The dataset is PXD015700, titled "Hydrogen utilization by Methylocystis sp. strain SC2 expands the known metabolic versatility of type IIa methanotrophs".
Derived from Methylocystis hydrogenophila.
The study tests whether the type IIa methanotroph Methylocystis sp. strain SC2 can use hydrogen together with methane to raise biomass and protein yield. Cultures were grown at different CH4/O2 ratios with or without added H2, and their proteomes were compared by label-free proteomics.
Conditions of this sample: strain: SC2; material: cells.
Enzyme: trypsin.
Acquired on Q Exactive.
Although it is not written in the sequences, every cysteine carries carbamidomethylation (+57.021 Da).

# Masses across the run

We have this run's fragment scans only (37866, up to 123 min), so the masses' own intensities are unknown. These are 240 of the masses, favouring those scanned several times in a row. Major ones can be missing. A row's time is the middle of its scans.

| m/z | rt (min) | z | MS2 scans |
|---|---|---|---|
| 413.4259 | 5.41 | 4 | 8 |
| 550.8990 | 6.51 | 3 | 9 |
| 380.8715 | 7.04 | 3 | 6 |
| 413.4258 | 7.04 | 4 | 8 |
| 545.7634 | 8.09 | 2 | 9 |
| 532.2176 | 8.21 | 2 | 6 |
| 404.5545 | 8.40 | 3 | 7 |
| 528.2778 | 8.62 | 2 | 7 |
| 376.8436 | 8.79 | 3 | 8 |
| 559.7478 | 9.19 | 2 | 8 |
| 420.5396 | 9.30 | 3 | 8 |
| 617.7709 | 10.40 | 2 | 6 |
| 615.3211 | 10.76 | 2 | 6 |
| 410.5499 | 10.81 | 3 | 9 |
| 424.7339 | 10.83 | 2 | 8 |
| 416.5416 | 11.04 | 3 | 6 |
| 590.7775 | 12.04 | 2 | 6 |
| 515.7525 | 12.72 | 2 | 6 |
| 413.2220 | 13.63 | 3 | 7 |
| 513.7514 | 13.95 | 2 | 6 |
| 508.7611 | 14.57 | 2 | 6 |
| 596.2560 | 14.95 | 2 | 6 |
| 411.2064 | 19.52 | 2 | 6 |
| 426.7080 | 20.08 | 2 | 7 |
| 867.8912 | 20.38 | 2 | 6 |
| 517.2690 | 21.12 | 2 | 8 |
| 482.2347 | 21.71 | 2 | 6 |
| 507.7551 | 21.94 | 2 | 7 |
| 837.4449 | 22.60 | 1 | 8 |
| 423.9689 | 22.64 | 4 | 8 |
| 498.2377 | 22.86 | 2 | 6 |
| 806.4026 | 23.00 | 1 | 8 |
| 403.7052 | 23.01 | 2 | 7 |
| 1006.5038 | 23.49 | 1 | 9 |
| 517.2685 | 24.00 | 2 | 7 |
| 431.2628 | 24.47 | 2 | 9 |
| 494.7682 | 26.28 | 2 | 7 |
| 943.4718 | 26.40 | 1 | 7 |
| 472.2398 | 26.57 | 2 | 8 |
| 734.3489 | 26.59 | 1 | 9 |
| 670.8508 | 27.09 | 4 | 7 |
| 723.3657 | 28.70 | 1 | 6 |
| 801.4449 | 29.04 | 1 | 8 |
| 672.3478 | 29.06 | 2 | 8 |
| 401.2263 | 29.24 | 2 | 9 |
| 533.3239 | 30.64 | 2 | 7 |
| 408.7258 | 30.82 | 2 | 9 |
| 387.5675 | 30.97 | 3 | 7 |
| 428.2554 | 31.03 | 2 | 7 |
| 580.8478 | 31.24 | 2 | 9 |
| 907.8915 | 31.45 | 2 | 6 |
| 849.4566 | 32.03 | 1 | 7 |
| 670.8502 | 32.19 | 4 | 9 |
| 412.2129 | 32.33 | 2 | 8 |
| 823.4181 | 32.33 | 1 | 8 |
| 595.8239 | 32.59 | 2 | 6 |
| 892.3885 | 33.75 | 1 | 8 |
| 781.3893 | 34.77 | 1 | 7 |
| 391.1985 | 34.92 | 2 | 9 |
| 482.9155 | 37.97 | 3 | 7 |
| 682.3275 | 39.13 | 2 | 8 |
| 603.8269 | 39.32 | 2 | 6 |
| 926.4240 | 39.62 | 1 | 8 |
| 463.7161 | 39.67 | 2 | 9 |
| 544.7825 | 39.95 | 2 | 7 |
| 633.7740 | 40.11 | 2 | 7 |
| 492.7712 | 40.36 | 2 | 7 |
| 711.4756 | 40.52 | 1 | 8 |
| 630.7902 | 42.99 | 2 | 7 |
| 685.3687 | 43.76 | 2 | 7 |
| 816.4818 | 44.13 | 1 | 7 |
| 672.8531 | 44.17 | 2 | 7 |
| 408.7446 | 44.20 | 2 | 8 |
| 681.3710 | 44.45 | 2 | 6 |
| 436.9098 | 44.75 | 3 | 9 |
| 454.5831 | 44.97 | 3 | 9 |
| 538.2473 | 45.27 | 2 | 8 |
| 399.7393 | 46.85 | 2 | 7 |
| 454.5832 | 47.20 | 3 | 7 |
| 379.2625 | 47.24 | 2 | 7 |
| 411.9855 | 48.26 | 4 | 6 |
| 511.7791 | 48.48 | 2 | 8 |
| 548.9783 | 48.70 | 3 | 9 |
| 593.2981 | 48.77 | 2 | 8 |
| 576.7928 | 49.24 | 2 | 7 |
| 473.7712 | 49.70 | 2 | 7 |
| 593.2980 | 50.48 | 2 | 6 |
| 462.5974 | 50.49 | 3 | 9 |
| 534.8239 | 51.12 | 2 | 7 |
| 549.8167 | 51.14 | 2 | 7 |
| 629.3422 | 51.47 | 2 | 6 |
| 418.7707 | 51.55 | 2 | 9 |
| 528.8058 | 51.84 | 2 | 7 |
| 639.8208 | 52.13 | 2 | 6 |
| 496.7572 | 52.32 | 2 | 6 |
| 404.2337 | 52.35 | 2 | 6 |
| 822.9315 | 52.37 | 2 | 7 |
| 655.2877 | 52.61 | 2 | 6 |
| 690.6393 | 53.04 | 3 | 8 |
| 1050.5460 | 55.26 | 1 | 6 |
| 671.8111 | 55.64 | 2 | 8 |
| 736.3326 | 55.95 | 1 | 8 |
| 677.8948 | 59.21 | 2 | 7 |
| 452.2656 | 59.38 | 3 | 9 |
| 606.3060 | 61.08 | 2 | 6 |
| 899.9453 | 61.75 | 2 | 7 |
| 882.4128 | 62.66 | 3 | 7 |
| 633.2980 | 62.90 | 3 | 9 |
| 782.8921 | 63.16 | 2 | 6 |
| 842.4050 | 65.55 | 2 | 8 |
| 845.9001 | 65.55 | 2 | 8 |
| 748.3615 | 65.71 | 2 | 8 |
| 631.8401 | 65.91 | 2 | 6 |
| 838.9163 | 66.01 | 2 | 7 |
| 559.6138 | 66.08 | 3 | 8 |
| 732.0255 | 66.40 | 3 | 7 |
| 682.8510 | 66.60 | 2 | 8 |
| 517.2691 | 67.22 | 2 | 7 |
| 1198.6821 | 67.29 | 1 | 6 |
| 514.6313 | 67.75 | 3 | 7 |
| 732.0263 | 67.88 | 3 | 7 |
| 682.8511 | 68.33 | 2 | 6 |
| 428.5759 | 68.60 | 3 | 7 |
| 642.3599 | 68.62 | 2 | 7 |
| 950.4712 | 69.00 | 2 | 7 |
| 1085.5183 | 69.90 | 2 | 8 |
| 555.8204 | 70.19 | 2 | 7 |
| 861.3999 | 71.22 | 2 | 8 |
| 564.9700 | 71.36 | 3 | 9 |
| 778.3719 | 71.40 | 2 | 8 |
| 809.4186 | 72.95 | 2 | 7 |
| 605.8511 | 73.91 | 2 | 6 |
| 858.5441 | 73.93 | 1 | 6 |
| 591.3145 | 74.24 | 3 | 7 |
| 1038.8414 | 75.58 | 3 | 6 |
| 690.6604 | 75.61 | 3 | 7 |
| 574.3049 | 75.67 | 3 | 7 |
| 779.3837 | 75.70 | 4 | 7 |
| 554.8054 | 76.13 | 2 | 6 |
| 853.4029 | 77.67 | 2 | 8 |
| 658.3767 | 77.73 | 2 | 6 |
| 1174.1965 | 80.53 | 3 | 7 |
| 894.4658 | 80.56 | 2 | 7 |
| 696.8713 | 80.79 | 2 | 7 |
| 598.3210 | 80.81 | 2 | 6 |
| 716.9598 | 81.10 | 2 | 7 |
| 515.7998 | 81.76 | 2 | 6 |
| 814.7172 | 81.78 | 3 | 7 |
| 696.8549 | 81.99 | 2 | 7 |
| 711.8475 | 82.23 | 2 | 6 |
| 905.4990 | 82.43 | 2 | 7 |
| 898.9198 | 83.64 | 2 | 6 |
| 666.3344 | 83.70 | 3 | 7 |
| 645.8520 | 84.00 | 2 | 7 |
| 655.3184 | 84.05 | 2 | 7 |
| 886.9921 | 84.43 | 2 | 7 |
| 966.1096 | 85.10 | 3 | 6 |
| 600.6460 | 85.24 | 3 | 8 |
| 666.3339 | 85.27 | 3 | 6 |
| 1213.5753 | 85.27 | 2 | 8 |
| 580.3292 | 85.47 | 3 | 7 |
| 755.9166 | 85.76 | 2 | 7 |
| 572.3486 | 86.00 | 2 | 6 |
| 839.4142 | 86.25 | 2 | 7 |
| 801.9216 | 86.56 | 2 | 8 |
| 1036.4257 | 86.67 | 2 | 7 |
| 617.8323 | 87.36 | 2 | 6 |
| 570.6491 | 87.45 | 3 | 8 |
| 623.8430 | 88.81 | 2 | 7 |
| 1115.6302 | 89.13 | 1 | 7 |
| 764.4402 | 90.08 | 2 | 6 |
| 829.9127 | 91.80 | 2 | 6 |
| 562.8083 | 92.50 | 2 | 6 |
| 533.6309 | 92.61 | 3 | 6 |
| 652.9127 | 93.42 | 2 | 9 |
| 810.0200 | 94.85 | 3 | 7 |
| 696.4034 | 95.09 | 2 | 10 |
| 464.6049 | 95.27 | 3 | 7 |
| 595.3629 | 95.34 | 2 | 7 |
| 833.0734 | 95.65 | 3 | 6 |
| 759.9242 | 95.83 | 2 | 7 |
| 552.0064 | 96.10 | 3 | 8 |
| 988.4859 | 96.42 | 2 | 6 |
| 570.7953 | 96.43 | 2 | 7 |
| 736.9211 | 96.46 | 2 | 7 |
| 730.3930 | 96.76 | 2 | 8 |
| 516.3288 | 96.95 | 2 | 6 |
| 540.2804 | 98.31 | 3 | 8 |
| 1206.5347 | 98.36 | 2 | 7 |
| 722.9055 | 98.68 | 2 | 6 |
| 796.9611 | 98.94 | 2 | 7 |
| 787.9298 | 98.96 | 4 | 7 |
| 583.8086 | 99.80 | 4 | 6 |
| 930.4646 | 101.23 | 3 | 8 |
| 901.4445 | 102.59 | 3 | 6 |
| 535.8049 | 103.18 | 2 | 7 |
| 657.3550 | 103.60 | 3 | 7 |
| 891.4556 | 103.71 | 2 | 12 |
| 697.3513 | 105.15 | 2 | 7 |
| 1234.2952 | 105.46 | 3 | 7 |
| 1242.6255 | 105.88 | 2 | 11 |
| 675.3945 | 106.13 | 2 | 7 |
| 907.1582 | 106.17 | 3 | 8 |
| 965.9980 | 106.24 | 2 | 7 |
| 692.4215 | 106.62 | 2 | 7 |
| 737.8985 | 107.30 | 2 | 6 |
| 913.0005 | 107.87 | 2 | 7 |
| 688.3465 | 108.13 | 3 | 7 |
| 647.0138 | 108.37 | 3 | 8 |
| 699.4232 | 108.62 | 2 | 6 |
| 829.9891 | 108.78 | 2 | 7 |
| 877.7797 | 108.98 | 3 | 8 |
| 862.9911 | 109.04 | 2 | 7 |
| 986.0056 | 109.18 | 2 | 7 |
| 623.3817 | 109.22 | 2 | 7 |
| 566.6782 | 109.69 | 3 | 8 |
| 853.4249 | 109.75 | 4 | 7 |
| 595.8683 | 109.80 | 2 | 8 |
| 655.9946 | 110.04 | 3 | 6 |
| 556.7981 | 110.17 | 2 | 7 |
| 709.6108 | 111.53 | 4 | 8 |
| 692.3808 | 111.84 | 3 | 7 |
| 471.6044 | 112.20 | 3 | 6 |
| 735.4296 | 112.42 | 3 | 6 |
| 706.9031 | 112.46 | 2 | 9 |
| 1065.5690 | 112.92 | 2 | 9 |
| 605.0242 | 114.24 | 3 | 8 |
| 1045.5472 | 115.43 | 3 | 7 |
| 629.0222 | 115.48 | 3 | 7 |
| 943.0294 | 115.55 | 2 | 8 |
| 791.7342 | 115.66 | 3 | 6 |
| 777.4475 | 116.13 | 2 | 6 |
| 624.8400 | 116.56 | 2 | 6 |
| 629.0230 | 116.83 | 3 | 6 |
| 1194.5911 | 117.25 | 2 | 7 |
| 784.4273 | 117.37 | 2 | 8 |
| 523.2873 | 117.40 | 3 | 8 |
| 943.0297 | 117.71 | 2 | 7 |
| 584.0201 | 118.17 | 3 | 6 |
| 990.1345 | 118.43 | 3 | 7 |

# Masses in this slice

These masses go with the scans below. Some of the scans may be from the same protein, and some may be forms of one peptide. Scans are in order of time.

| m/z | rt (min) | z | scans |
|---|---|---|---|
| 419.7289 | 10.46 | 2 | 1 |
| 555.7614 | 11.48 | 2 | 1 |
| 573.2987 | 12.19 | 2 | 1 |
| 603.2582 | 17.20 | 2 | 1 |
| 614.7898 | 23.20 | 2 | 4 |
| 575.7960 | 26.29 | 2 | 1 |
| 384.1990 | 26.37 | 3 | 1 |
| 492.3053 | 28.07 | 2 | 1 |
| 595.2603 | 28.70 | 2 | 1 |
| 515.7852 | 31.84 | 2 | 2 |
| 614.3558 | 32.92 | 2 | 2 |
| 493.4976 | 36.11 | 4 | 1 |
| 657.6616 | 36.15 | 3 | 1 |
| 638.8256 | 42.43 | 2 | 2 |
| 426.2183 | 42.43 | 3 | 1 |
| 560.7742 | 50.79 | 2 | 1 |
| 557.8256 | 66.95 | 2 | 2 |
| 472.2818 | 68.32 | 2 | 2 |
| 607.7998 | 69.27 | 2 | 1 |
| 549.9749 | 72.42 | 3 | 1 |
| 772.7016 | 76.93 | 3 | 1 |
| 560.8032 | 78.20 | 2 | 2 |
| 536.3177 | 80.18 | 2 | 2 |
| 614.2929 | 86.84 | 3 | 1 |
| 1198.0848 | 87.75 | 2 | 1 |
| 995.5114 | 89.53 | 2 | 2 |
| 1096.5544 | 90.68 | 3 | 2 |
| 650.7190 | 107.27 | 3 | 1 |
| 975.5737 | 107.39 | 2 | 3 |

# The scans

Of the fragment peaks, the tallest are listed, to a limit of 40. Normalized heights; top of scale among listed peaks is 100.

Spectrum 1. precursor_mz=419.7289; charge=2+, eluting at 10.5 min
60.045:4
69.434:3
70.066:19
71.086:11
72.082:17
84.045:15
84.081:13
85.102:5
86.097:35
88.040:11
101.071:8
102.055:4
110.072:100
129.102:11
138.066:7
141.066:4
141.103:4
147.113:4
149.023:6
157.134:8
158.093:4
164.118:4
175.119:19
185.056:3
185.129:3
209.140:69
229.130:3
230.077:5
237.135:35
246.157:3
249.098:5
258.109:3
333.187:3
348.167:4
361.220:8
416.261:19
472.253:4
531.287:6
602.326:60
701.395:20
Marked peaks: 175.12 y1 +R; 246.16 y2 +A; 416.26 y4 +AV; 531.29 y5 +D; 602.33 y6 +A; 701.40 y7 +V; 237.14 b2 +HV; 158.09 y1-NH3; 229.13 y2-NH3; 209.14 a2; 258.11 internal ADA; 72.08 imm. V; 88.04 imm. D; 110.07 imm. H
Shortlist:
* HVADAVAR (0.99)

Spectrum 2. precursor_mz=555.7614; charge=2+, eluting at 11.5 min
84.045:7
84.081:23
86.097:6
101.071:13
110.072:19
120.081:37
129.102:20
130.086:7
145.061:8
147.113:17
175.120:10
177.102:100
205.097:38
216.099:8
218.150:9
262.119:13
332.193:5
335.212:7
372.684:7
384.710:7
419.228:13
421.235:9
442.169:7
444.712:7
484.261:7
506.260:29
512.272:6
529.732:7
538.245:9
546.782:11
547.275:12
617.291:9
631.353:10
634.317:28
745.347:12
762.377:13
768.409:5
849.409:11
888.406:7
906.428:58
Marked peaks: 147.11 y1 +K; 218.15 y2 +A; 332.19 y3 +N; 419.23 y4 +S; 506.26 y5 +S; 634.32 y6 +Q; 762.38 y7 +Q; 849.41 y8 +S; 906.43 y9 +G; 205.10 b2 +GF; 262.12 b3 +G; 129.10 y1-H2O; 130.09 y1-NH3; 617.29 y6-NH3; 745.35 y7-NH3; 372.68 y7-H2O++; 444.71 y9-H2O++; 177.10 a2; 145.06 internal GS; 216.10 internal SQ; 84.05 imm. Q-NH3; 84.08 imm. K-NH3; 101.07 imm. Q; 120.08 imm. F
Shortlist:
* GFGSQQSSNAK (0.99)

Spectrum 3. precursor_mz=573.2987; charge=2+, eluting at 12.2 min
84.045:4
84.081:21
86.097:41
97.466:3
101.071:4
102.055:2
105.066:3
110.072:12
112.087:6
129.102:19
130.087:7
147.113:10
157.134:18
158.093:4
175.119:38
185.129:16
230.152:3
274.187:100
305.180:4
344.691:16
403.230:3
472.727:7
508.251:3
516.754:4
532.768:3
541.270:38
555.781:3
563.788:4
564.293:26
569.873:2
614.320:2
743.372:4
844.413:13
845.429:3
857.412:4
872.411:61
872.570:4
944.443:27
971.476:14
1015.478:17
Marked peaks: 175.12 y1 +R; 274.19 y2 +V; 403.23 y3 +E; 344.69 y5++ +RE; 516.75 y9++; 185.13 b2 +IA; 614.32 b6; 743.37 b7 +E; 872.41 b8 +E; 971.48 b9 +V; 158.09 y1-NH3; 857.41 y7-NH3; 944.44 y8-NH3; 472.73 y8-NH3++; 1015.48 y9-NH3; 508.25 y9-NH3++; 157.13 a2; 844.41 a8; 564.29 prec-H2O++; 84.05 imm. E-H2O; 86.10 imm. L/I; 102.06 imm. E; 112.09 imm. R-NH3
Shortlist:
* IASGEREEVR (0.95)

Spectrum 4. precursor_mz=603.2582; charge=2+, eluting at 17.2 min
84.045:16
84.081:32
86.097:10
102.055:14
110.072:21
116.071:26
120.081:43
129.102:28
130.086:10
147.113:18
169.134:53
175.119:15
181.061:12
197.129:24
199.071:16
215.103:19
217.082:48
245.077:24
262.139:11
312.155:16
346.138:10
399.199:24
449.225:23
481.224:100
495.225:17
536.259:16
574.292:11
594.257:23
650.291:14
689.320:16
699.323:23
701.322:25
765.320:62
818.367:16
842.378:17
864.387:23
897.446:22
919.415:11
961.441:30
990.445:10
Marked peaks: 175.12 y1 +R; 650.29 y5; 765.32 y6 +D; 864.39 y7 +V; 961.44 y8 +P; 481.22 y8++; 245.08 b2 +DE; 701.32 y6-CH4SO; 897.45 y8-CH4SO; 449.23 y8-CH4SO++; 217.08 a2; 594.26 prec-H2O++; 312.16 internal PVD; 84.05 imm. E-H2O; 102.06 imm. E
Shortlist:
* DEPVDEQAM[Oxidation]R (0.99)

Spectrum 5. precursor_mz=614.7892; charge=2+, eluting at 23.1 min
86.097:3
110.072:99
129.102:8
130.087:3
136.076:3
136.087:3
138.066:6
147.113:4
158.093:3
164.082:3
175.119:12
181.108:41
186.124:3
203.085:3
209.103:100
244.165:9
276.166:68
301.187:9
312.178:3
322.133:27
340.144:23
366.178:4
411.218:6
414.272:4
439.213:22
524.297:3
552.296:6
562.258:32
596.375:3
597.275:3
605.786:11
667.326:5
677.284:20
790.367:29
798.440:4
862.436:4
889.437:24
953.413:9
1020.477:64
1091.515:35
Marked peaks: 175.12 y1 +R; 276.17 y2 +T; 562.26 y5 +GND; 677.28 y6 +D; 790.37 y7 +I; 889.44 y8 +V; 1020.48 y9 +M; 1091.52 y10 +A; 209.10 b2 +HA; 340.14 b3 +M; 439.21 b4 +V; 552.30 b5 +I; 667.33 b6 +D; 953.41 b9 +GND; 158.09 y1-NH3; 322.13 b3-H2O; 181.11 a2; 411.22 a4; 524.30 a5; 605.79 prec-H2O++; 203.09 internal AM; 86.10 imm. L/I; 110.07 imm. H
Shortlist:
* HAMVIDGNDTR (0.99)

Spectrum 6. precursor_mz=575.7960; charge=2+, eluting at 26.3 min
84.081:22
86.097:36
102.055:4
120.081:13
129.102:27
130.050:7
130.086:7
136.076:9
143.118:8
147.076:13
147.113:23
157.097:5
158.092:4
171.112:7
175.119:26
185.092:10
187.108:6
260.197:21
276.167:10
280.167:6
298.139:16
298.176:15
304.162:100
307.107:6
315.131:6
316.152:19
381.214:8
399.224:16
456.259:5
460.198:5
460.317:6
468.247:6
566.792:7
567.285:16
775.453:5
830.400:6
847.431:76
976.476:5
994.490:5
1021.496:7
Marked peaks: 175.12 y1 +R; 304.16 y2 +E; 994.49 y8; 456.26 b4; 847.43 b7 +IYD; 976.48 b8 +E; 158.09 y1-NH3; 276.17 b5-H2O++; 830.40 b7-NH3; 566.79 prec-H2O++; 567.29 prec-NH3++; 143.12 internal VA-CO; 171.11 internal VA; 86.10 imm. L/I; 102.06 imm. E; 136.08 imm. Y
Shortlist:
* RVAEIYDER (0.98)

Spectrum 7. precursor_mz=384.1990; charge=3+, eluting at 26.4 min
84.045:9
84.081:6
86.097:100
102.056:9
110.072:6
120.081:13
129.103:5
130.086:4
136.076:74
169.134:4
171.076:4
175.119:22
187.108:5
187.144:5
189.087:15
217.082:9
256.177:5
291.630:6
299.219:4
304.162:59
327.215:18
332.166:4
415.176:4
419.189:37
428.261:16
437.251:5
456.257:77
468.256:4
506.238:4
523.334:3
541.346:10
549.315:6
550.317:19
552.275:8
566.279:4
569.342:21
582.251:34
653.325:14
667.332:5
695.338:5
The same neutral mass as scan 6, at another charge and at about the same time. Shared peaks include that scan's b4, y1 and y2.
Marked peaks: 175.12 y1 +R; 304.16 y2 +E; 419.19 y3 +D; 582.25 y4 +Y; 291.63 y4++; 695.34 y5 +I; 332.17 y8+++ +VAE; 256.18 b2 +RV; 327.22 b3 +A; 456.26 b4 +E; 569.34 b5 +I; 120.08 b2-NH3++; 299.22 a3; 428.26 a4; 541.35 a5; 84.05 imm. E-H2O; 86.10 imm. L/I; 102.06 imm. E; 136.08 imm. Y
Shortlist:
* RVAEIYDER (0.99)

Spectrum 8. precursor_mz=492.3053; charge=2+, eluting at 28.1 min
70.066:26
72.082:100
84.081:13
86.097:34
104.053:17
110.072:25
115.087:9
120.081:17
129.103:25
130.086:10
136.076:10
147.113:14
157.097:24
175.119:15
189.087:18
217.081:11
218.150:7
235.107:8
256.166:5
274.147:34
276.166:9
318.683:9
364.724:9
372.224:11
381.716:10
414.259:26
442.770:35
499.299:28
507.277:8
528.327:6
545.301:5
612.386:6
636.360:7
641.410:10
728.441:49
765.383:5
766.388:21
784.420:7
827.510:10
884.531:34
Marked peaks: 147.11 y1 +K; 218.15 y2 +A; 372.22 y4 +PG; 528.33 y5 +R; 641.41 y6 +L; 728.44 y7 +S; 364.72 y7++; 827.51 y8 +V; 414.26 y8++; 884.53 y9 +G; 442.77 y9++; 157.10 b2 +VG; 256.17 b3 +V; 612.39 b6 +SLR; 130.09 y1-NH3; 129.10 a2; 70.07 imm. P; 72.08 imm. V; 84.08 imm. K-NH3; 86.10 imm. L/I
Shortlist:
* VGVSLRPGAK (0.99)

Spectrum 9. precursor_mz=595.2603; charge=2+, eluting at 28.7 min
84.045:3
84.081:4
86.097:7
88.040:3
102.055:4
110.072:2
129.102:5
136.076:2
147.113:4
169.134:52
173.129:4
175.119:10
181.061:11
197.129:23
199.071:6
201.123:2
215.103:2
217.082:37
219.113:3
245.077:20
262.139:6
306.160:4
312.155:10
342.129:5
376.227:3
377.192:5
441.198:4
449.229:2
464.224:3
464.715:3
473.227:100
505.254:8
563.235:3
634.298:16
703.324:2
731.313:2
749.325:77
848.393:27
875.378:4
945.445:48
Relative to scan 4, the neutral mass is about 16.00 Da lighter. Shared peaks include scan 4's b2 and y1. Moved by the same mass, divided by the ion's charge: that scan's y5 to 634.30, y6 to 749.33, y7 to 848.39, y8 to 945.45, y8++ to 473.23.
Marked peaks: 175.12 y1 +R; 306.16 y2 +M; 505.25 y4 +QA; 634.30 y5 +E; 749.33 y6 +D; 848.39 y7 +V; 945.45 y8 +P; 473.23 y8++; 245.08 b2 +DE; 342.13 b3 +P; 441.20 b4 +V; 731.31 y6-H2O; 464.22 y8-H2O++; 464.72 y8-NH3++; 88.04 a1; 217.08 a2; 169.13 internal PV-CO; 197.13 internal PV; 215.10 internal VD; 312.16 internal PVD; 84.05 imm. E-H2O; 102.06 imm. E
Shortlist:
* DEPVDEQAMR (0.99)

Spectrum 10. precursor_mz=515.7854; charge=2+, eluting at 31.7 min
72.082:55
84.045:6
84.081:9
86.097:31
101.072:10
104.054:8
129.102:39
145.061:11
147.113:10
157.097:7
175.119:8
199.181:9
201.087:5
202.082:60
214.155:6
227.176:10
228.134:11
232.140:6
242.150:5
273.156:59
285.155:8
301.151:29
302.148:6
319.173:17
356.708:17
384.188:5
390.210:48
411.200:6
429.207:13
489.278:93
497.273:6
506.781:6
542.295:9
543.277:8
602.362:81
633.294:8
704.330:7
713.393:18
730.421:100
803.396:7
Marked peaks: 175.12 y1 +R; 232.14 y2 +G; 319.17 y3 +S; 390.21 y4 +A; 489.28 y5 +V; 602.36 y6 +I; 730.42 y7 +Q; 145.06 b2 +SG; 202.08 b3 +G; 301.15 b4 +V; 429.21 b5 +Q; 542.30 b6 +I; 302.15 y3-NH3; 713.39 y7-NH3; 356.71 y7-H2O++; 411.20 b5-H2O; 273.16 a4; 506.78 prec-H2O++; 129.10 internal GV-CO; 157.10 internal GV; 214.16 internal QI-CO; 228.13 internal VQ; 242.15 internal QI; 285.16 internal GVQ; 72.08 imm. V; 84.05 imm. Q-NH3; 86.10 imm. L/I; 101.07 imm. Q
Shortlist:
* SGGVQIVASGR (0.99)

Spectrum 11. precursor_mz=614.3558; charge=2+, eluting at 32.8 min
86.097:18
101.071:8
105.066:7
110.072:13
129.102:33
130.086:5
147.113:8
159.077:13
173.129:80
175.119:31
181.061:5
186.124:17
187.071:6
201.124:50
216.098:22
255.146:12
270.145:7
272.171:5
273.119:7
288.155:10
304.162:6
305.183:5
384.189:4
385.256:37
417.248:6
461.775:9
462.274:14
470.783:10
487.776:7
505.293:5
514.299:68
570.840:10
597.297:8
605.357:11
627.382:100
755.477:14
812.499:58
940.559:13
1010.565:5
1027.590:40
Marked peaks: 175.12 y1 +R; 304.16 y2 +E; 417.25 y3 +L; 627.38 y5 +PI; 755.48 y6 +K; 812.50 y7 +G; 940.56 y8 +Q; 470.78 y8++; 1027.59 y9 +S; 514.30 y9++; 570.84 y10++ +L; 201.12 b2 +SL; 288.16 b3 +S; 461.78 y8-H2O++; 462.27 y8-NH3++; 1010.57 y9-NH3; 505.29 y9-H2O++; 270.15 b3-H2O; 173.13 a2; 605.36 prec-H2O++; 186.12 internal GK; 216.10 internal SQ; 273.12 internal SQG; 86.10 imm. L/I; 101.07 imm. Q
Shortlist:
* SLSQGKPILER (0.99)

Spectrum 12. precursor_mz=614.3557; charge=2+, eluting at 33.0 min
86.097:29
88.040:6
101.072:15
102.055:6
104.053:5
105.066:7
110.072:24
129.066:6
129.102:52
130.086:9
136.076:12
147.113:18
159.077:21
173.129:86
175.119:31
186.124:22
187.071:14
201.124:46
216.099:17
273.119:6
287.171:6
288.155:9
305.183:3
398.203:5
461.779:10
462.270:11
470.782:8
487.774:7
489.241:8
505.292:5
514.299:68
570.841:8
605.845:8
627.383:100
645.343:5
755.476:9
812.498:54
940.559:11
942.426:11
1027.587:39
Same precursor as scan 11 and at about the same time. The peaks in common include scan 11's y5, y6, y7, y8, y8++, y9, y9++ and y10++.
Marked peaks: 175.12 y1 +R; 627.38 y5; 755.48 y6 +K; 812.50 y7 +G; 940.56 y8 +Q; 470.78 y8++; 1027.59 y9 +S; 514.30 y9++; 570.84 y10++ +L; 201.12 b2 +SL; 288.16 b3 +S; 461.78 y8-H2O++; 462.27 y8-NH3++; 505.29 y9-H2O++; 398.20 b4-H2O; 173.13 a2; 605.85 prec-NH3++; 186.12 internal GK; 216.10 internal SQ; 273.12 internal SQG; 86.10 imm. L/I; 101.07 imm. Q; 102.06 imm. E
Shortlist:
* SLSQGKPILER (0.99)

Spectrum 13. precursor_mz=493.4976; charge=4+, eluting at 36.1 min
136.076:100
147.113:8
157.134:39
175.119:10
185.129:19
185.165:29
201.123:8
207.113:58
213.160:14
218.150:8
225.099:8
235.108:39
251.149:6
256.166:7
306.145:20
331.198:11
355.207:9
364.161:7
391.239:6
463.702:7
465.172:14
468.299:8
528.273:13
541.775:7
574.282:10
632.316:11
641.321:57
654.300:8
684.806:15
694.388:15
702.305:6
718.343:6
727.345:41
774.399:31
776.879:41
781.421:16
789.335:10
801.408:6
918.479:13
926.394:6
Marked peaks: 147.11 y1 +K; 218.15 y2 +A; 355.21 y3 +H; 694.39 y6 +PEL; 781.42 y7 +S; 918.48 y8 +H; 528.27 y9++ +H; 641.32 y11++ +PE; 727.35 y13++ +GD; 776.88 y14++ +V; 235.11 b2 +YA; 306.15 b3 +A; 201.12 y2-NH3; 632.32 y11-H2O++; 718.34 y13-H2O++; 207.11 a2; 157.13 internal AI-CO; 185.13 internal AI; 185.17 internal IV-CO; 213.16 internal IV; 225.10 internal HS; 251.15 internal LH; 256.17 internal AAI; 364.16 internal PEH; 136.08 imm. Y
Shortlist:
* YAAIVGDPEHHSPELHAK (0.99)

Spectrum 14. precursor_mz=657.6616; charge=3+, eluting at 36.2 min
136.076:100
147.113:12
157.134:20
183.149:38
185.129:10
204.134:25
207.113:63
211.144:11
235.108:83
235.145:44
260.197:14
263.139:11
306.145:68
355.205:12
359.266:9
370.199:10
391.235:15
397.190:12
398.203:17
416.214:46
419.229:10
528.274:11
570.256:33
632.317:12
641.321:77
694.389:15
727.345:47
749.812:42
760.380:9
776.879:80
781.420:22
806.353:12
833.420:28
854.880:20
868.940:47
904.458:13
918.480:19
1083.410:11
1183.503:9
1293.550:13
Same neutral mass as scan 13, at another charge and at about the same time. Shared peaks include that scan's y3, y6, y7, y8, y9++, y11++, y13++ and y14++.
Marked peaks: 147.11 y1 +K; 355.21 y3 +HA; 694.39 y6 +PEL; 781.42 y7 +S; 918.48 y8 +H; 528.27 y9++ +H; 641.32 y11++ +PE; 727.35 y13++ +GD; 776.88 y14++ +V; 833.42 y15++ +I; 868.94 y16++ +A; 904.46 y17++ +A; 235.11 b2 +YA; 306.15 b3 +A; 419.23 b4 +I; 632.32 y11-H2O++; 207.11 a2; 391.24 a4; 157.13 internal AI-CO; 185.13 internal AI; 136.08 imm. Y
Shortlist:
* YAAIVGDPEHHSPELHAK (0.99)

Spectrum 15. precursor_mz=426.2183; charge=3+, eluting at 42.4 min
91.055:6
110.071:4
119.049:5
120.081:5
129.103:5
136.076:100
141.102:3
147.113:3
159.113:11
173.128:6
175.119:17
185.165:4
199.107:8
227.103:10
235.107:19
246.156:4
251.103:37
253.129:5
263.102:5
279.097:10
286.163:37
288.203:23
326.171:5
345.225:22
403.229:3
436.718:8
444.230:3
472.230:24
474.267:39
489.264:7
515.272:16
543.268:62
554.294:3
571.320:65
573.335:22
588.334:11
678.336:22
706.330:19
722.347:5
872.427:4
Marked peaks: 175.12 y1 +R; 246.16 y2 +A; 345.23 y3 +V; 474.27 y4 +E; 571.32 y5 +P; 286.16 y5++; 472.23 b3 +RWE; 543.27 b4 +A; 706.33 b5 +Y; 554.29 y5-NH3; 444.23 a3; 515.27 a4; 678.34 a5; 199.11 internal PE-CO; 227.10 internal PE; 235.11 internal AY; 326.17 internal PEV; 136.08 imm. Y
Shortlist:
* RWEAYPEVAR (0.99)

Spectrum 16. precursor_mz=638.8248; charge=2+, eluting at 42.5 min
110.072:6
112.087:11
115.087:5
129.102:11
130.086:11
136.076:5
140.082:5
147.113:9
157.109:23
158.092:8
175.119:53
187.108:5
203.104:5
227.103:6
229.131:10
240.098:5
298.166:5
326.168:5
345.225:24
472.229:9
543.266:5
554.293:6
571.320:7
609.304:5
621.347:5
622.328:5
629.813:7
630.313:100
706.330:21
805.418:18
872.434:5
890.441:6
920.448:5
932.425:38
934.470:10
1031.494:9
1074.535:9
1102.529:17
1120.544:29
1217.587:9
Same neutral mass as scan 15, in a different charge state and at about the same time. Recurring here: scan 15's b3, b4, b5, y1, y3 and y5.
Marked peaks: 175.12 y1 +R; 345.23 y3 +VA; 571.32 y5 +PE; 805.42 y7 +AY; 934.47 y8 +E; 1120.54 y9 +W; 472.23 b3 +RWE; 543.27 b4 +A; 706.33 b5 +Y; 932.43 b7 +PE; 1031.49 b8 +V; 1102.53 b9 +A; 157.11 y1-H2O; 158.09 y1-NH3; 229.13 y2-NH3; 554.29 y5-NH3; 1074.54 a9; 629.81 prec-H2O++; 630.31 prec-NH3++; 227.10 internal PE; 112.09 imm. R-NH3; 136.08 imm. Y
Shortlist:
* RWEAYPEVAR (0.99)

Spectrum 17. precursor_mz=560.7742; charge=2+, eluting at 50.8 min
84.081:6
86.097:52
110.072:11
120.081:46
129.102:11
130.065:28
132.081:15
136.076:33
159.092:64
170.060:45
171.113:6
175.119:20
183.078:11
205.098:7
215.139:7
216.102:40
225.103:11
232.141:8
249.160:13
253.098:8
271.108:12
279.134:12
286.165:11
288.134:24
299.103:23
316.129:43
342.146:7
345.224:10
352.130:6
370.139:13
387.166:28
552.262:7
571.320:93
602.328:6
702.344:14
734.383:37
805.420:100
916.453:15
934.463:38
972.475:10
Compared with scan 15, the neutral mass is about 156.10 Da lighter. Recurring here: scan 15's y1, y3, y5 and y5++. Shifted by that mass: scan 15's b3 to 316.13 (b2 here), b4 to 387.17 (b3 here).
Marked peaks: 175.12 y1 +R; 345.22 y3 +VA; 571.32 y5 +PE; 286.17 y5++; 734.38 y6 +Y; 805.42 y7 +A; 934.46 y8 +E; 316.13 b2 +WE; 387.17 b3 +A; 916.45 y8-H2O; 288.13 a2; 552.26 prec-NH3++; 171.11 internal VA; 136.08 imm. Y; 159.09 imm. W
Shortlist:
* WEAYPEVAR (0.99)

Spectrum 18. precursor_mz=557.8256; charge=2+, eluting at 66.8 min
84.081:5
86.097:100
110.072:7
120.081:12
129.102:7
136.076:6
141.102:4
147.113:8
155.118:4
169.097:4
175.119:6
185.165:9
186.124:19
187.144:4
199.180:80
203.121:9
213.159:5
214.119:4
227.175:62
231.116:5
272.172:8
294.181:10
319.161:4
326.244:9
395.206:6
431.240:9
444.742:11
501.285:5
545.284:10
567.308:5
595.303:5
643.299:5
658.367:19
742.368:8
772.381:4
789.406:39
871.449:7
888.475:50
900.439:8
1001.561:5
Marked peaks: 147.11 y1 +K; 294.18 y2 +F; 431.24 y3 +H; 545.28 y4 +N; 658.37 y5 +L; 789.41 y6 +M; 395.21 y6++; 888.48 y7 +V; 444.74 y7++; 1001.56 y8 +L; 501.29 y8++; 227.18 b2 +LL; 326.24 b3 +V; 129.10 y1-H2O; 772.38 y6-NH3; 871.45 y7-NH3; 199.18 a2; 185.17 internal LV-CO; 203.12 internal VM-CO; 213.16 internal LV; 231.12 internal VM; 84.08 imm. K-NH3; 86.10 imm. L/I; 110.07 imm. H; 120.08 imm. F
Shortlist:
* LLVMLNHFK (0.99)

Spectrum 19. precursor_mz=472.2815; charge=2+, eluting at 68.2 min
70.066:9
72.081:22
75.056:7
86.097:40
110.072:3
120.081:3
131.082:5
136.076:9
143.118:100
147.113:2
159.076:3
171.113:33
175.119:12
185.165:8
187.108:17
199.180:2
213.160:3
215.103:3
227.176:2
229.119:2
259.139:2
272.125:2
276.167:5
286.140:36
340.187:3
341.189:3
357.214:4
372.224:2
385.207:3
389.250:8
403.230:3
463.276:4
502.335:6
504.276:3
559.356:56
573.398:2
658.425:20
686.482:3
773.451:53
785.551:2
Marked peaks: 175.12 y1 +R; 276.17 y2 +T; 389.25 y3 +L; 502.34 y4 +L; 559.36 y5 +G; 658.43 y6 +V; 773.45 y7 +D; 171.11 b2 +GI; 286.14 b3 +D; 385.21 b4 +V; 259.14 y2-NH3; 372.22 y3-NH3; 143.12 a2; 357.21 a4; 463.28 prec-H2O++; 187.11 internal DV-CO; 199.18 internal LL-CO; 215.10 internal DV; 227.18 internal LL; 229.12 internal ID; 272.13 internal DVG; 72.08 imm. V; 86.10 imm. L/I
Shortlist:
* GIDVGLLTR (0.99)

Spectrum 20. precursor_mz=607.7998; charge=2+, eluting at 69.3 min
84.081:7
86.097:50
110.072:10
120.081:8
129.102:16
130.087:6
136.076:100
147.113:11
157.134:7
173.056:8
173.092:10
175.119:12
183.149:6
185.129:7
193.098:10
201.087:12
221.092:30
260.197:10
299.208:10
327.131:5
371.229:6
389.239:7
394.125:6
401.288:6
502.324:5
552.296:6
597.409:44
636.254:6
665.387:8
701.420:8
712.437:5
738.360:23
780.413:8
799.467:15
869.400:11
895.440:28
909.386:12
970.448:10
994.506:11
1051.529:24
Marked peaks: 147.11 y1 +K; 260.20 y2 +I; 389.24 y3 +E; 502.32 y4 +I; 665.39 y5 +Y; 780.41 y6 +D; 895.44 y7 +D; 994.51 y8 +V; 1051.53 y9 +G; 221.09 b2 +YG; 129.10 y1-H2O; 130.09 y1-NH3; 371.23 y3-H2O; 193.10 a2; 394.13 internal DDY; 84.08 imm. K-NH3; 86.10 imm. L/I; 136.08 imm. Y
Shortlist:
* YGVDDYIEIK (0.99)

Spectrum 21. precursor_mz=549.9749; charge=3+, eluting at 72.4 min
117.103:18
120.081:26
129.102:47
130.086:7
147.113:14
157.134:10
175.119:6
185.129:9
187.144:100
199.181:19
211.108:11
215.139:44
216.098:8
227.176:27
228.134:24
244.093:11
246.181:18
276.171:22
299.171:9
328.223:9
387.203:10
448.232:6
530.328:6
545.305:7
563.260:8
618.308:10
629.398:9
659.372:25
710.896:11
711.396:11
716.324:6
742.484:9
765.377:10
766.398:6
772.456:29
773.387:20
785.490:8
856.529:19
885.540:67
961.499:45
Marked peaks: no ion series assigned
Shortlist: no confident match

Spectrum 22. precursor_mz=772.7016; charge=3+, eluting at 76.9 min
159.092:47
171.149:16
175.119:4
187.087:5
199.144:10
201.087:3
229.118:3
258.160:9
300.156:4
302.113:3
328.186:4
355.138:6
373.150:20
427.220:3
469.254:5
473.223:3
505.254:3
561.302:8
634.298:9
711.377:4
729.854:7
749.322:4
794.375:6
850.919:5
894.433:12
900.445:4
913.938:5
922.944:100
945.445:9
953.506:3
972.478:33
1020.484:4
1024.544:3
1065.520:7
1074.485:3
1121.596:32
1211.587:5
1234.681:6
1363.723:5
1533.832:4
Relative to scan 9, this peptide measures about 1126.58 Da heavier. Shared peaks include scan 9's y1, y4, y5, y6, y8 and y8++.
Marked peaks: 175.12 y1 +R; 505.25 y4 +QAM; 634.30 y5 +E; 749.32 y6 +D; 945.45 y8 +PV; 473.22 y8++; 1074.49 y9 +E; 729.85 y12++ +LRD; 794.38 y13++ +E; 850.92 y14++ +L; 894.43 y15++ +S; 922.94 y16++ +G; 972.48 y17++ +V; 1065.52 y18++ +W; 373.15 b3 +ADW; 913.94 y16-H2O++; 355.14 b3-H2O; 302.11 internal DW; 159.09 imm. W
Shortlist:
* ADWVGSLELRDEPVDEQAMR (0.99)

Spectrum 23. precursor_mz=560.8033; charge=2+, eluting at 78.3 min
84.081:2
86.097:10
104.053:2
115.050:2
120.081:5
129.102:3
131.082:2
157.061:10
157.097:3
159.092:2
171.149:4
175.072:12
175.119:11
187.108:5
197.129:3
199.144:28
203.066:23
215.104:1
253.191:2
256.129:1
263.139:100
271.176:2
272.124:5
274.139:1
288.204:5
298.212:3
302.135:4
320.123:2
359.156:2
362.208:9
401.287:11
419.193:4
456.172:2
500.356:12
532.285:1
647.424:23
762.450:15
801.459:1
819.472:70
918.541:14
Marked peaks: 175.12 y1 +R; 288.20 y2 +L; 401.29 y3 +I; 500.36 y4 +V; 647.42 y5 +F; 762.45 y6 +D; 819.47 y7 +G; 918.54 y8 +V; 203.07 b2 +SD; 302.14 b3 +V; 359.16 b4 +G; 271.18 y2-NH3; 801.46 y7-H2O; 456.17 b5-H2O; 175.07 a2; 274.14 a3; 129.10 internal VG-CO; 157.10 internal VG; 187.11 internal DV-CO; 215.10 internal DV; 272.12 internal DVG; 320.12 internal GDF; 419.19 internal VGDF; 86.10 imm. L/I; 120.08 imm. F
Shortlist:
* SDVGDFVILR (0.99)

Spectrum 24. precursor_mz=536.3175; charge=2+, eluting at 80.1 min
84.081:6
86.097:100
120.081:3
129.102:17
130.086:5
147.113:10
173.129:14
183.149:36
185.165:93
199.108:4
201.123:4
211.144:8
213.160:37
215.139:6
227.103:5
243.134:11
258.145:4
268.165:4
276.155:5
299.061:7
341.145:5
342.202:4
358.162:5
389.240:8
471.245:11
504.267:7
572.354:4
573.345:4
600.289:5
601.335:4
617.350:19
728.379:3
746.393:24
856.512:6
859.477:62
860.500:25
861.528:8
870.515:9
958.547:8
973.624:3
Marked peaks: 147.11 y1 +K; 276.16 y2 +E; 389.24 y3 +L; 504.27 y4 +D; 617.35 y5 +L; 746.39 y6 +E; 859.48 y7 +I; 958.55 y8 +V; 213.16 b2 +LV; 129.10 y1-H2O; 130.09 y1-NH3; 258.15 y2-H2O; 728.38 y6-H2O; 185.17 a2; 215.14 internal IE-CO; 243.13 internal IE; 342.20 internal VIE; 358.16 internal ELD; 471.25 internal IELD; 84.08 imm. K-NH3; 86.10 imm. L/I
Shortlist:
* LVIELDLEK (0.99)

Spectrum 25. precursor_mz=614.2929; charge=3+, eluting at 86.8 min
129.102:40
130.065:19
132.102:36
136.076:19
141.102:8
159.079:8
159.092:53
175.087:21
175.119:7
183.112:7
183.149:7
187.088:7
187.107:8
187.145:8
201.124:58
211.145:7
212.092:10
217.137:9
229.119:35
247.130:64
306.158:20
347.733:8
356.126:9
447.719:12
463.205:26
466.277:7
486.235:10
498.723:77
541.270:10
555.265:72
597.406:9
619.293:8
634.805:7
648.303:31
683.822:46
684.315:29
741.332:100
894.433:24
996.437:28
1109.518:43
Marked peaks: 132.10 y1 +L; 247.13 y2 +D; 187.09 b3++ +KED; 463.21 b9++; 996.44 b10 +A; 498.72 b10++; 1109.52 b11 +I; 555.27 b11++; 648.30 b12++ +W; 683.82 b13++ +A; 741.33 b14++ +D; 229.12 y2-H2O; 486.24 internal IWAD; 159.09 imm. W
Shortlist:
* KEDAASDHAAIWADIDL (0.99)

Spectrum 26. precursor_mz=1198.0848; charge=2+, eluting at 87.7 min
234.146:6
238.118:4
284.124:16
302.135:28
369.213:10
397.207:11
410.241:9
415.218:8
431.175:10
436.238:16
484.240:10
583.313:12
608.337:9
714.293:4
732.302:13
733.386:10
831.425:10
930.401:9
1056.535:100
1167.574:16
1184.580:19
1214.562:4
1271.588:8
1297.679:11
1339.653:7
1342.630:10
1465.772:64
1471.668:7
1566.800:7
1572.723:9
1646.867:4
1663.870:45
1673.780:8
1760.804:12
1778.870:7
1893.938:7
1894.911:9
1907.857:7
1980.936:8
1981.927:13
Marked peaks: 234.15 y2 +SK; 436.24 y4 +TT; 583.31 y5 +F; 831.43 y7 +TF; 1056.54 y9 +PQ; 1184.58 y10 +Q; 1297.68 y11 +L; 1465.77 y13 +PA; 733.39 y13++; 1566.80 y14 +T; 1663.87 y15 +P; 1778.87 y16 +D; 1893.94 y17 +D; 1980.94 y18 +S; 302.14 b3 +ETA; 415.22 b4 +L; 732.30 b7 +SDD; 930.40 b9 +PT; 1339.65 b13; 1167.57 y10-NH3; 1646.87 y15-NH3; 284.12 b3-H2O; 397.21 b4-H2O; 484.24 b5-H2O; 714.29 b7-H2O; 410.24 internal PALQ; 431.18 internal LSDD; 608.34 internal PTPALQ; 1981.93 y18 iso1
Shortlist:
* ETALSDDPTPALQPQTFFTTSK (0.99)

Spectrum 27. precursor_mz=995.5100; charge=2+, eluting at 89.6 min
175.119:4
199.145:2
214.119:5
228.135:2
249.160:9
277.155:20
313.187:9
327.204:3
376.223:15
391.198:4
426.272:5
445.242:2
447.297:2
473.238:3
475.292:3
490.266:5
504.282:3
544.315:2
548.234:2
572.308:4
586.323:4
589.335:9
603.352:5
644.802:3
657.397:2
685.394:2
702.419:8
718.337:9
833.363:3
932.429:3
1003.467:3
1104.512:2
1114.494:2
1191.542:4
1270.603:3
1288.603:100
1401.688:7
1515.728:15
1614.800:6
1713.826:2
Marked peaks: no ion series assigned
Shortlist: not identified

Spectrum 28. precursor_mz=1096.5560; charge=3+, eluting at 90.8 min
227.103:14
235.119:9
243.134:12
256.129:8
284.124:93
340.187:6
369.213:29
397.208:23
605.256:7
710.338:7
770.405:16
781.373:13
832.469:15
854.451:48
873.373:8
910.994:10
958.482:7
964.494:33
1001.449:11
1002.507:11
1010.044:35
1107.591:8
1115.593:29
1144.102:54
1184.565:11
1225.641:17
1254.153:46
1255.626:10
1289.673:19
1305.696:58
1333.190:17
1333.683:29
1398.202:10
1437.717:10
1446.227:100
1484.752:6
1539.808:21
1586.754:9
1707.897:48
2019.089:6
Marked peaks: no ion series assigned
Shortlist: none found

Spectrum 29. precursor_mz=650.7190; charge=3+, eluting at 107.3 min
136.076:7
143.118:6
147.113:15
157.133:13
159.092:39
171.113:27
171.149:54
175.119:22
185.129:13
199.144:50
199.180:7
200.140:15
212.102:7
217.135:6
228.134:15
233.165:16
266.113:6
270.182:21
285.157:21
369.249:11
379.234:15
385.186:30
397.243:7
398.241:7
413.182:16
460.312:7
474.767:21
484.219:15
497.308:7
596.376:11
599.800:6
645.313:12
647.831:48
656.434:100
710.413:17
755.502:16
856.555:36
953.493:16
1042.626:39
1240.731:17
Marked peaks: 147.11 y1 +K; 460.31 y4 +SII; 656.43 y6 +PV; 755.50 y7 +V; 856.56 y8 +T; 1042.63 y9 +W; 1240.73 y11 +PT; 199.14 b2 +VV; 270.18 b3 +A; 369.25 b4 +V; 596.38 b6 +NI; 710.41 b7 +N; 171.15 a2; 143.12 internal VA-CO; 171.11 internal VA; 200.14 internal NI-CO; 212.10 internal NP; 228.13 internal NI; 285.16 internal AVN; 385.19 internal PTW; 397.24 internal TVPV; 398.24 internal AVNI; 159.09 imm. W
Shortlist:
* VVAVNINPTWTVPVSIIK (0.99)

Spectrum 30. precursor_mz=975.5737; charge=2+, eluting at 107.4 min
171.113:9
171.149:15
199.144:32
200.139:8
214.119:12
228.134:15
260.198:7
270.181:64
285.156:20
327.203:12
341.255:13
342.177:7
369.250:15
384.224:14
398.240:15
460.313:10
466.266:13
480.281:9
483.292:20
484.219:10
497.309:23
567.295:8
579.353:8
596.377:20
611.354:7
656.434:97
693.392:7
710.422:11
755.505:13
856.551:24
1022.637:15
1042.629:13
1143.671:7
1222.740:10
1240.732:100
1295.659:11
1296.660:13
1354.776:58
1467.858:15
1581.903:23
Same neutral mass as scan 29, in a different charge state and at about the same time. Shared peaks include that scan's b6, b7, y4, y6, y7, y8, y9 and y11.
Marked peaks: 260.20 y2 +IK; 460.31 y4 +SI; 656.43 y6 +PV; 755.51 y7 +V; 856.55 y8 +T; 1042.63 y9 +W; 1143.67 y10 +T; 1240.73 y11 +P; 1354.78 y12 +N; 1467.86 y13 +I; 1581.90 y14 +N; 199.14 b2 +VV; 270.18 b3 +A; 369.25 b4 +V; 483.29 b5 +N; 596.38 b6 +I; 710.42 b7 +N; 466.27 b5-NH3; 579.35 b6-NH3; 693.39 b7-NH3; 171.15 a2; 341.26 a4; 171.11 internal VA; 200.14 internal NI-CO; 214.12 internal VN; 228.13 internal NI; 285.16 internal AVN; 327.20 internal VNI; 342.18 internal NIN; 384.22 internal VAVN; 398.24 internal AVNI
Shortlist:
* VVAVNINPTWTVPVSIIK (0.99)

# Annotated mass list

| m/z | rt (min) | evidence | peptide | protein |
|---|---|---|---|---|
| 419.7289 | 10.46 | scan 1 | HVADAVAR | NAD-dependent succinate-semialdehyde dehydrogenase (A0ABX6EDT6) |
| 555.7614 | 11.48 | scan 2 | GFGSQQSSNAK | Endonuclease/exonuclease/phosphatase family protein (A0A3G8M6F0) |
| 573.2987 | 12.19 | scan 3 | IASGEREEVR | L,D-transpeptidase family protein (A0ABX6EEJ6) |
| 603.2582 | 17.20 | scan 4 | DEPVDEQAM[Oxidation]R | Endonuclease/exonuclease/phosphatase family protein (A0A3G8M6F0) |
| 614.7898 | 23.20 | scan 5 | HAMVIDGNDTR | Endonuclease/exonuclease/phosphatase family protein (A0A3G8M6F0) |
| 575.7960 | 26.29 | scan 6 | RVAEIYDER | Endonuclease/exonuclease/phosphatase family protein (A0A3G8M6F0) |
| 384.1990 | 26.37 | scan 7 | RVAEIYDER | Endonuclease/exonuclease/phosphatase family protein (A0A3G8M6F0) |
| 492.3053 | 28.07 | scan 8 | VGVSLRPGAK | L,D-transpeptidase family protein (A0ABX6EEJ6) |
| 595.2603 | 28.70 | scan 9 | DEPVDEQAMR | Endonuclease/exonuclease/phosphatase family protein (A0A3G8M6F0) |
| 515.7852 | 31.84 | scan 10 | SGGVQIVASGR | Endonuclease/exonuclease/phosphatase family protein (A0A3G8M6F0) |
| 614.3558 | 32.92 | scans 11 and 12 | SLSQGKPILER | Endonuclease/exonuclease/phosphatase family protein (A0A3G8M6F0) |
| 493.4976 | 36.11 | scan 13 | YAAIVGDPEHHSPELHAK | L,D-transpeptidase family protein (A0ABX6EEJ6) |
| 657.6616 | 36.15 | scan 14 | YAAIVGDPEHHSPELHAK | L,D-transpeptidase family protein (A0ABX6EEJ6) |
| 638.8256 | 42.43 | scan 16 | RWEAYPEVAR | a variant or close relative of Endonuclease/exonuclease/phosphatase family protein (A0A3G8M6F0) |
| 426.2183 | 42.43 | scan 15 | RWEAYPEVAR | a variant or close relative of Endonuclease/exonuclease/phosphatase family protein (A0A3G8M6F0) |
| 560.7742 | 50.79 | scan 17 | WEAYPEVAR | a variant or close relative of Endonuclease/exonuclease/phosphatase family protein (A0A3G8M6F0) |
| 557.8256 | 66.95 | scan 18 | LLVMLNHFK | Endonuclease/exonuclease/phosphatase family protein (A0A3G8M6F0) |
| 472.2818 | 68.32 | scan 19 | GIDVGLLTR | Endonuclease/exonuclease/phosphatase family protein (A0A3G8M6F0) |
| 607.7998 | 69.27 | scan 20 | YGVDDYIEIK | NAD-dependent succinate-semialdehyde dehydrogenase (A0ABX6EDT6) |
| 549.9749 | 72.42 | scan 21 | unassigned | - |
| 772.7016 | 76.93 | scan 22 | ADWVGSLELRDEPVDEQAMR | Endonuclease/exonuclease/phosphatase family protein (A0A3G8M6F0) |
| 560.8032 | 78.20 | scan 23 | SDVGDFVILR | Endonuclease/exonuclease/phosphatase family protein (A0A3G8M6F0) |
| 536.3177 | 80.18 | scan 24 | LVIELDLEK | Endonuclease/exonuclease/phosphatase family protein (A0A3G8M6F0) |
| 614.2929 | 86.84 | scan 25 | KEDAASDHAAIWADIDL | Endonuclease/exonuclease/phosphatase family protein (A0A3G8M6F0) |
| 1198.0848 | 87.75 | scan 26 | ETALSDDPTPALQPQTFFTTSK | L,D-transpeptidase family protein (A0ABX6EEJ6) |
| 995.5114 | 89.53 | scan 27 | unassigned | - |
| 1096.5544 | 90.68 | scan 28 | unassigned | - |
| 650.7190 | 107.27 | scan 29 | VVAVNINPTWTVPVSIIK | L,D-transpeptidase family protein (A0ABX6EEJ6) |
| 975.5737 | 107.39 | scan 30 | VVAVNINPTWTVPVSIIK | L,D-transpeptidase family protein (A0ABX6EEJ6) |

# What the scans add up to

- Scans 1 and 20: 2 peptides of NAD-dependent succinate-semialdehyde dehydrogenase (F7D13_02640, A0ABX6EDT6, Methylocystis rosea). These scans cover residues 342-349 and 466-475 of its 482 residues.
- Scans 2, 4, 5, 6, 7, 9, 10, 11, 12, 15, 16, 17, 18, 19, 22, 23, 24 and 25: 14 peptides of Endonuclease/exonuclease/phosphatase family protein (EHO51_08170, A0A3G8M6F0, Methylocystis rosea) or of its close relatives.
- Scans 3, 8, 13, 14, 26, 29 and 30: 5 peptides of L,D-transpeptidase family protein (F7D13_03950, A0ABX6EEJ6, Methylocystis rosea). These scans cover residues 106-127, 144-153, 261-296 and 418-427 of its 467 residues.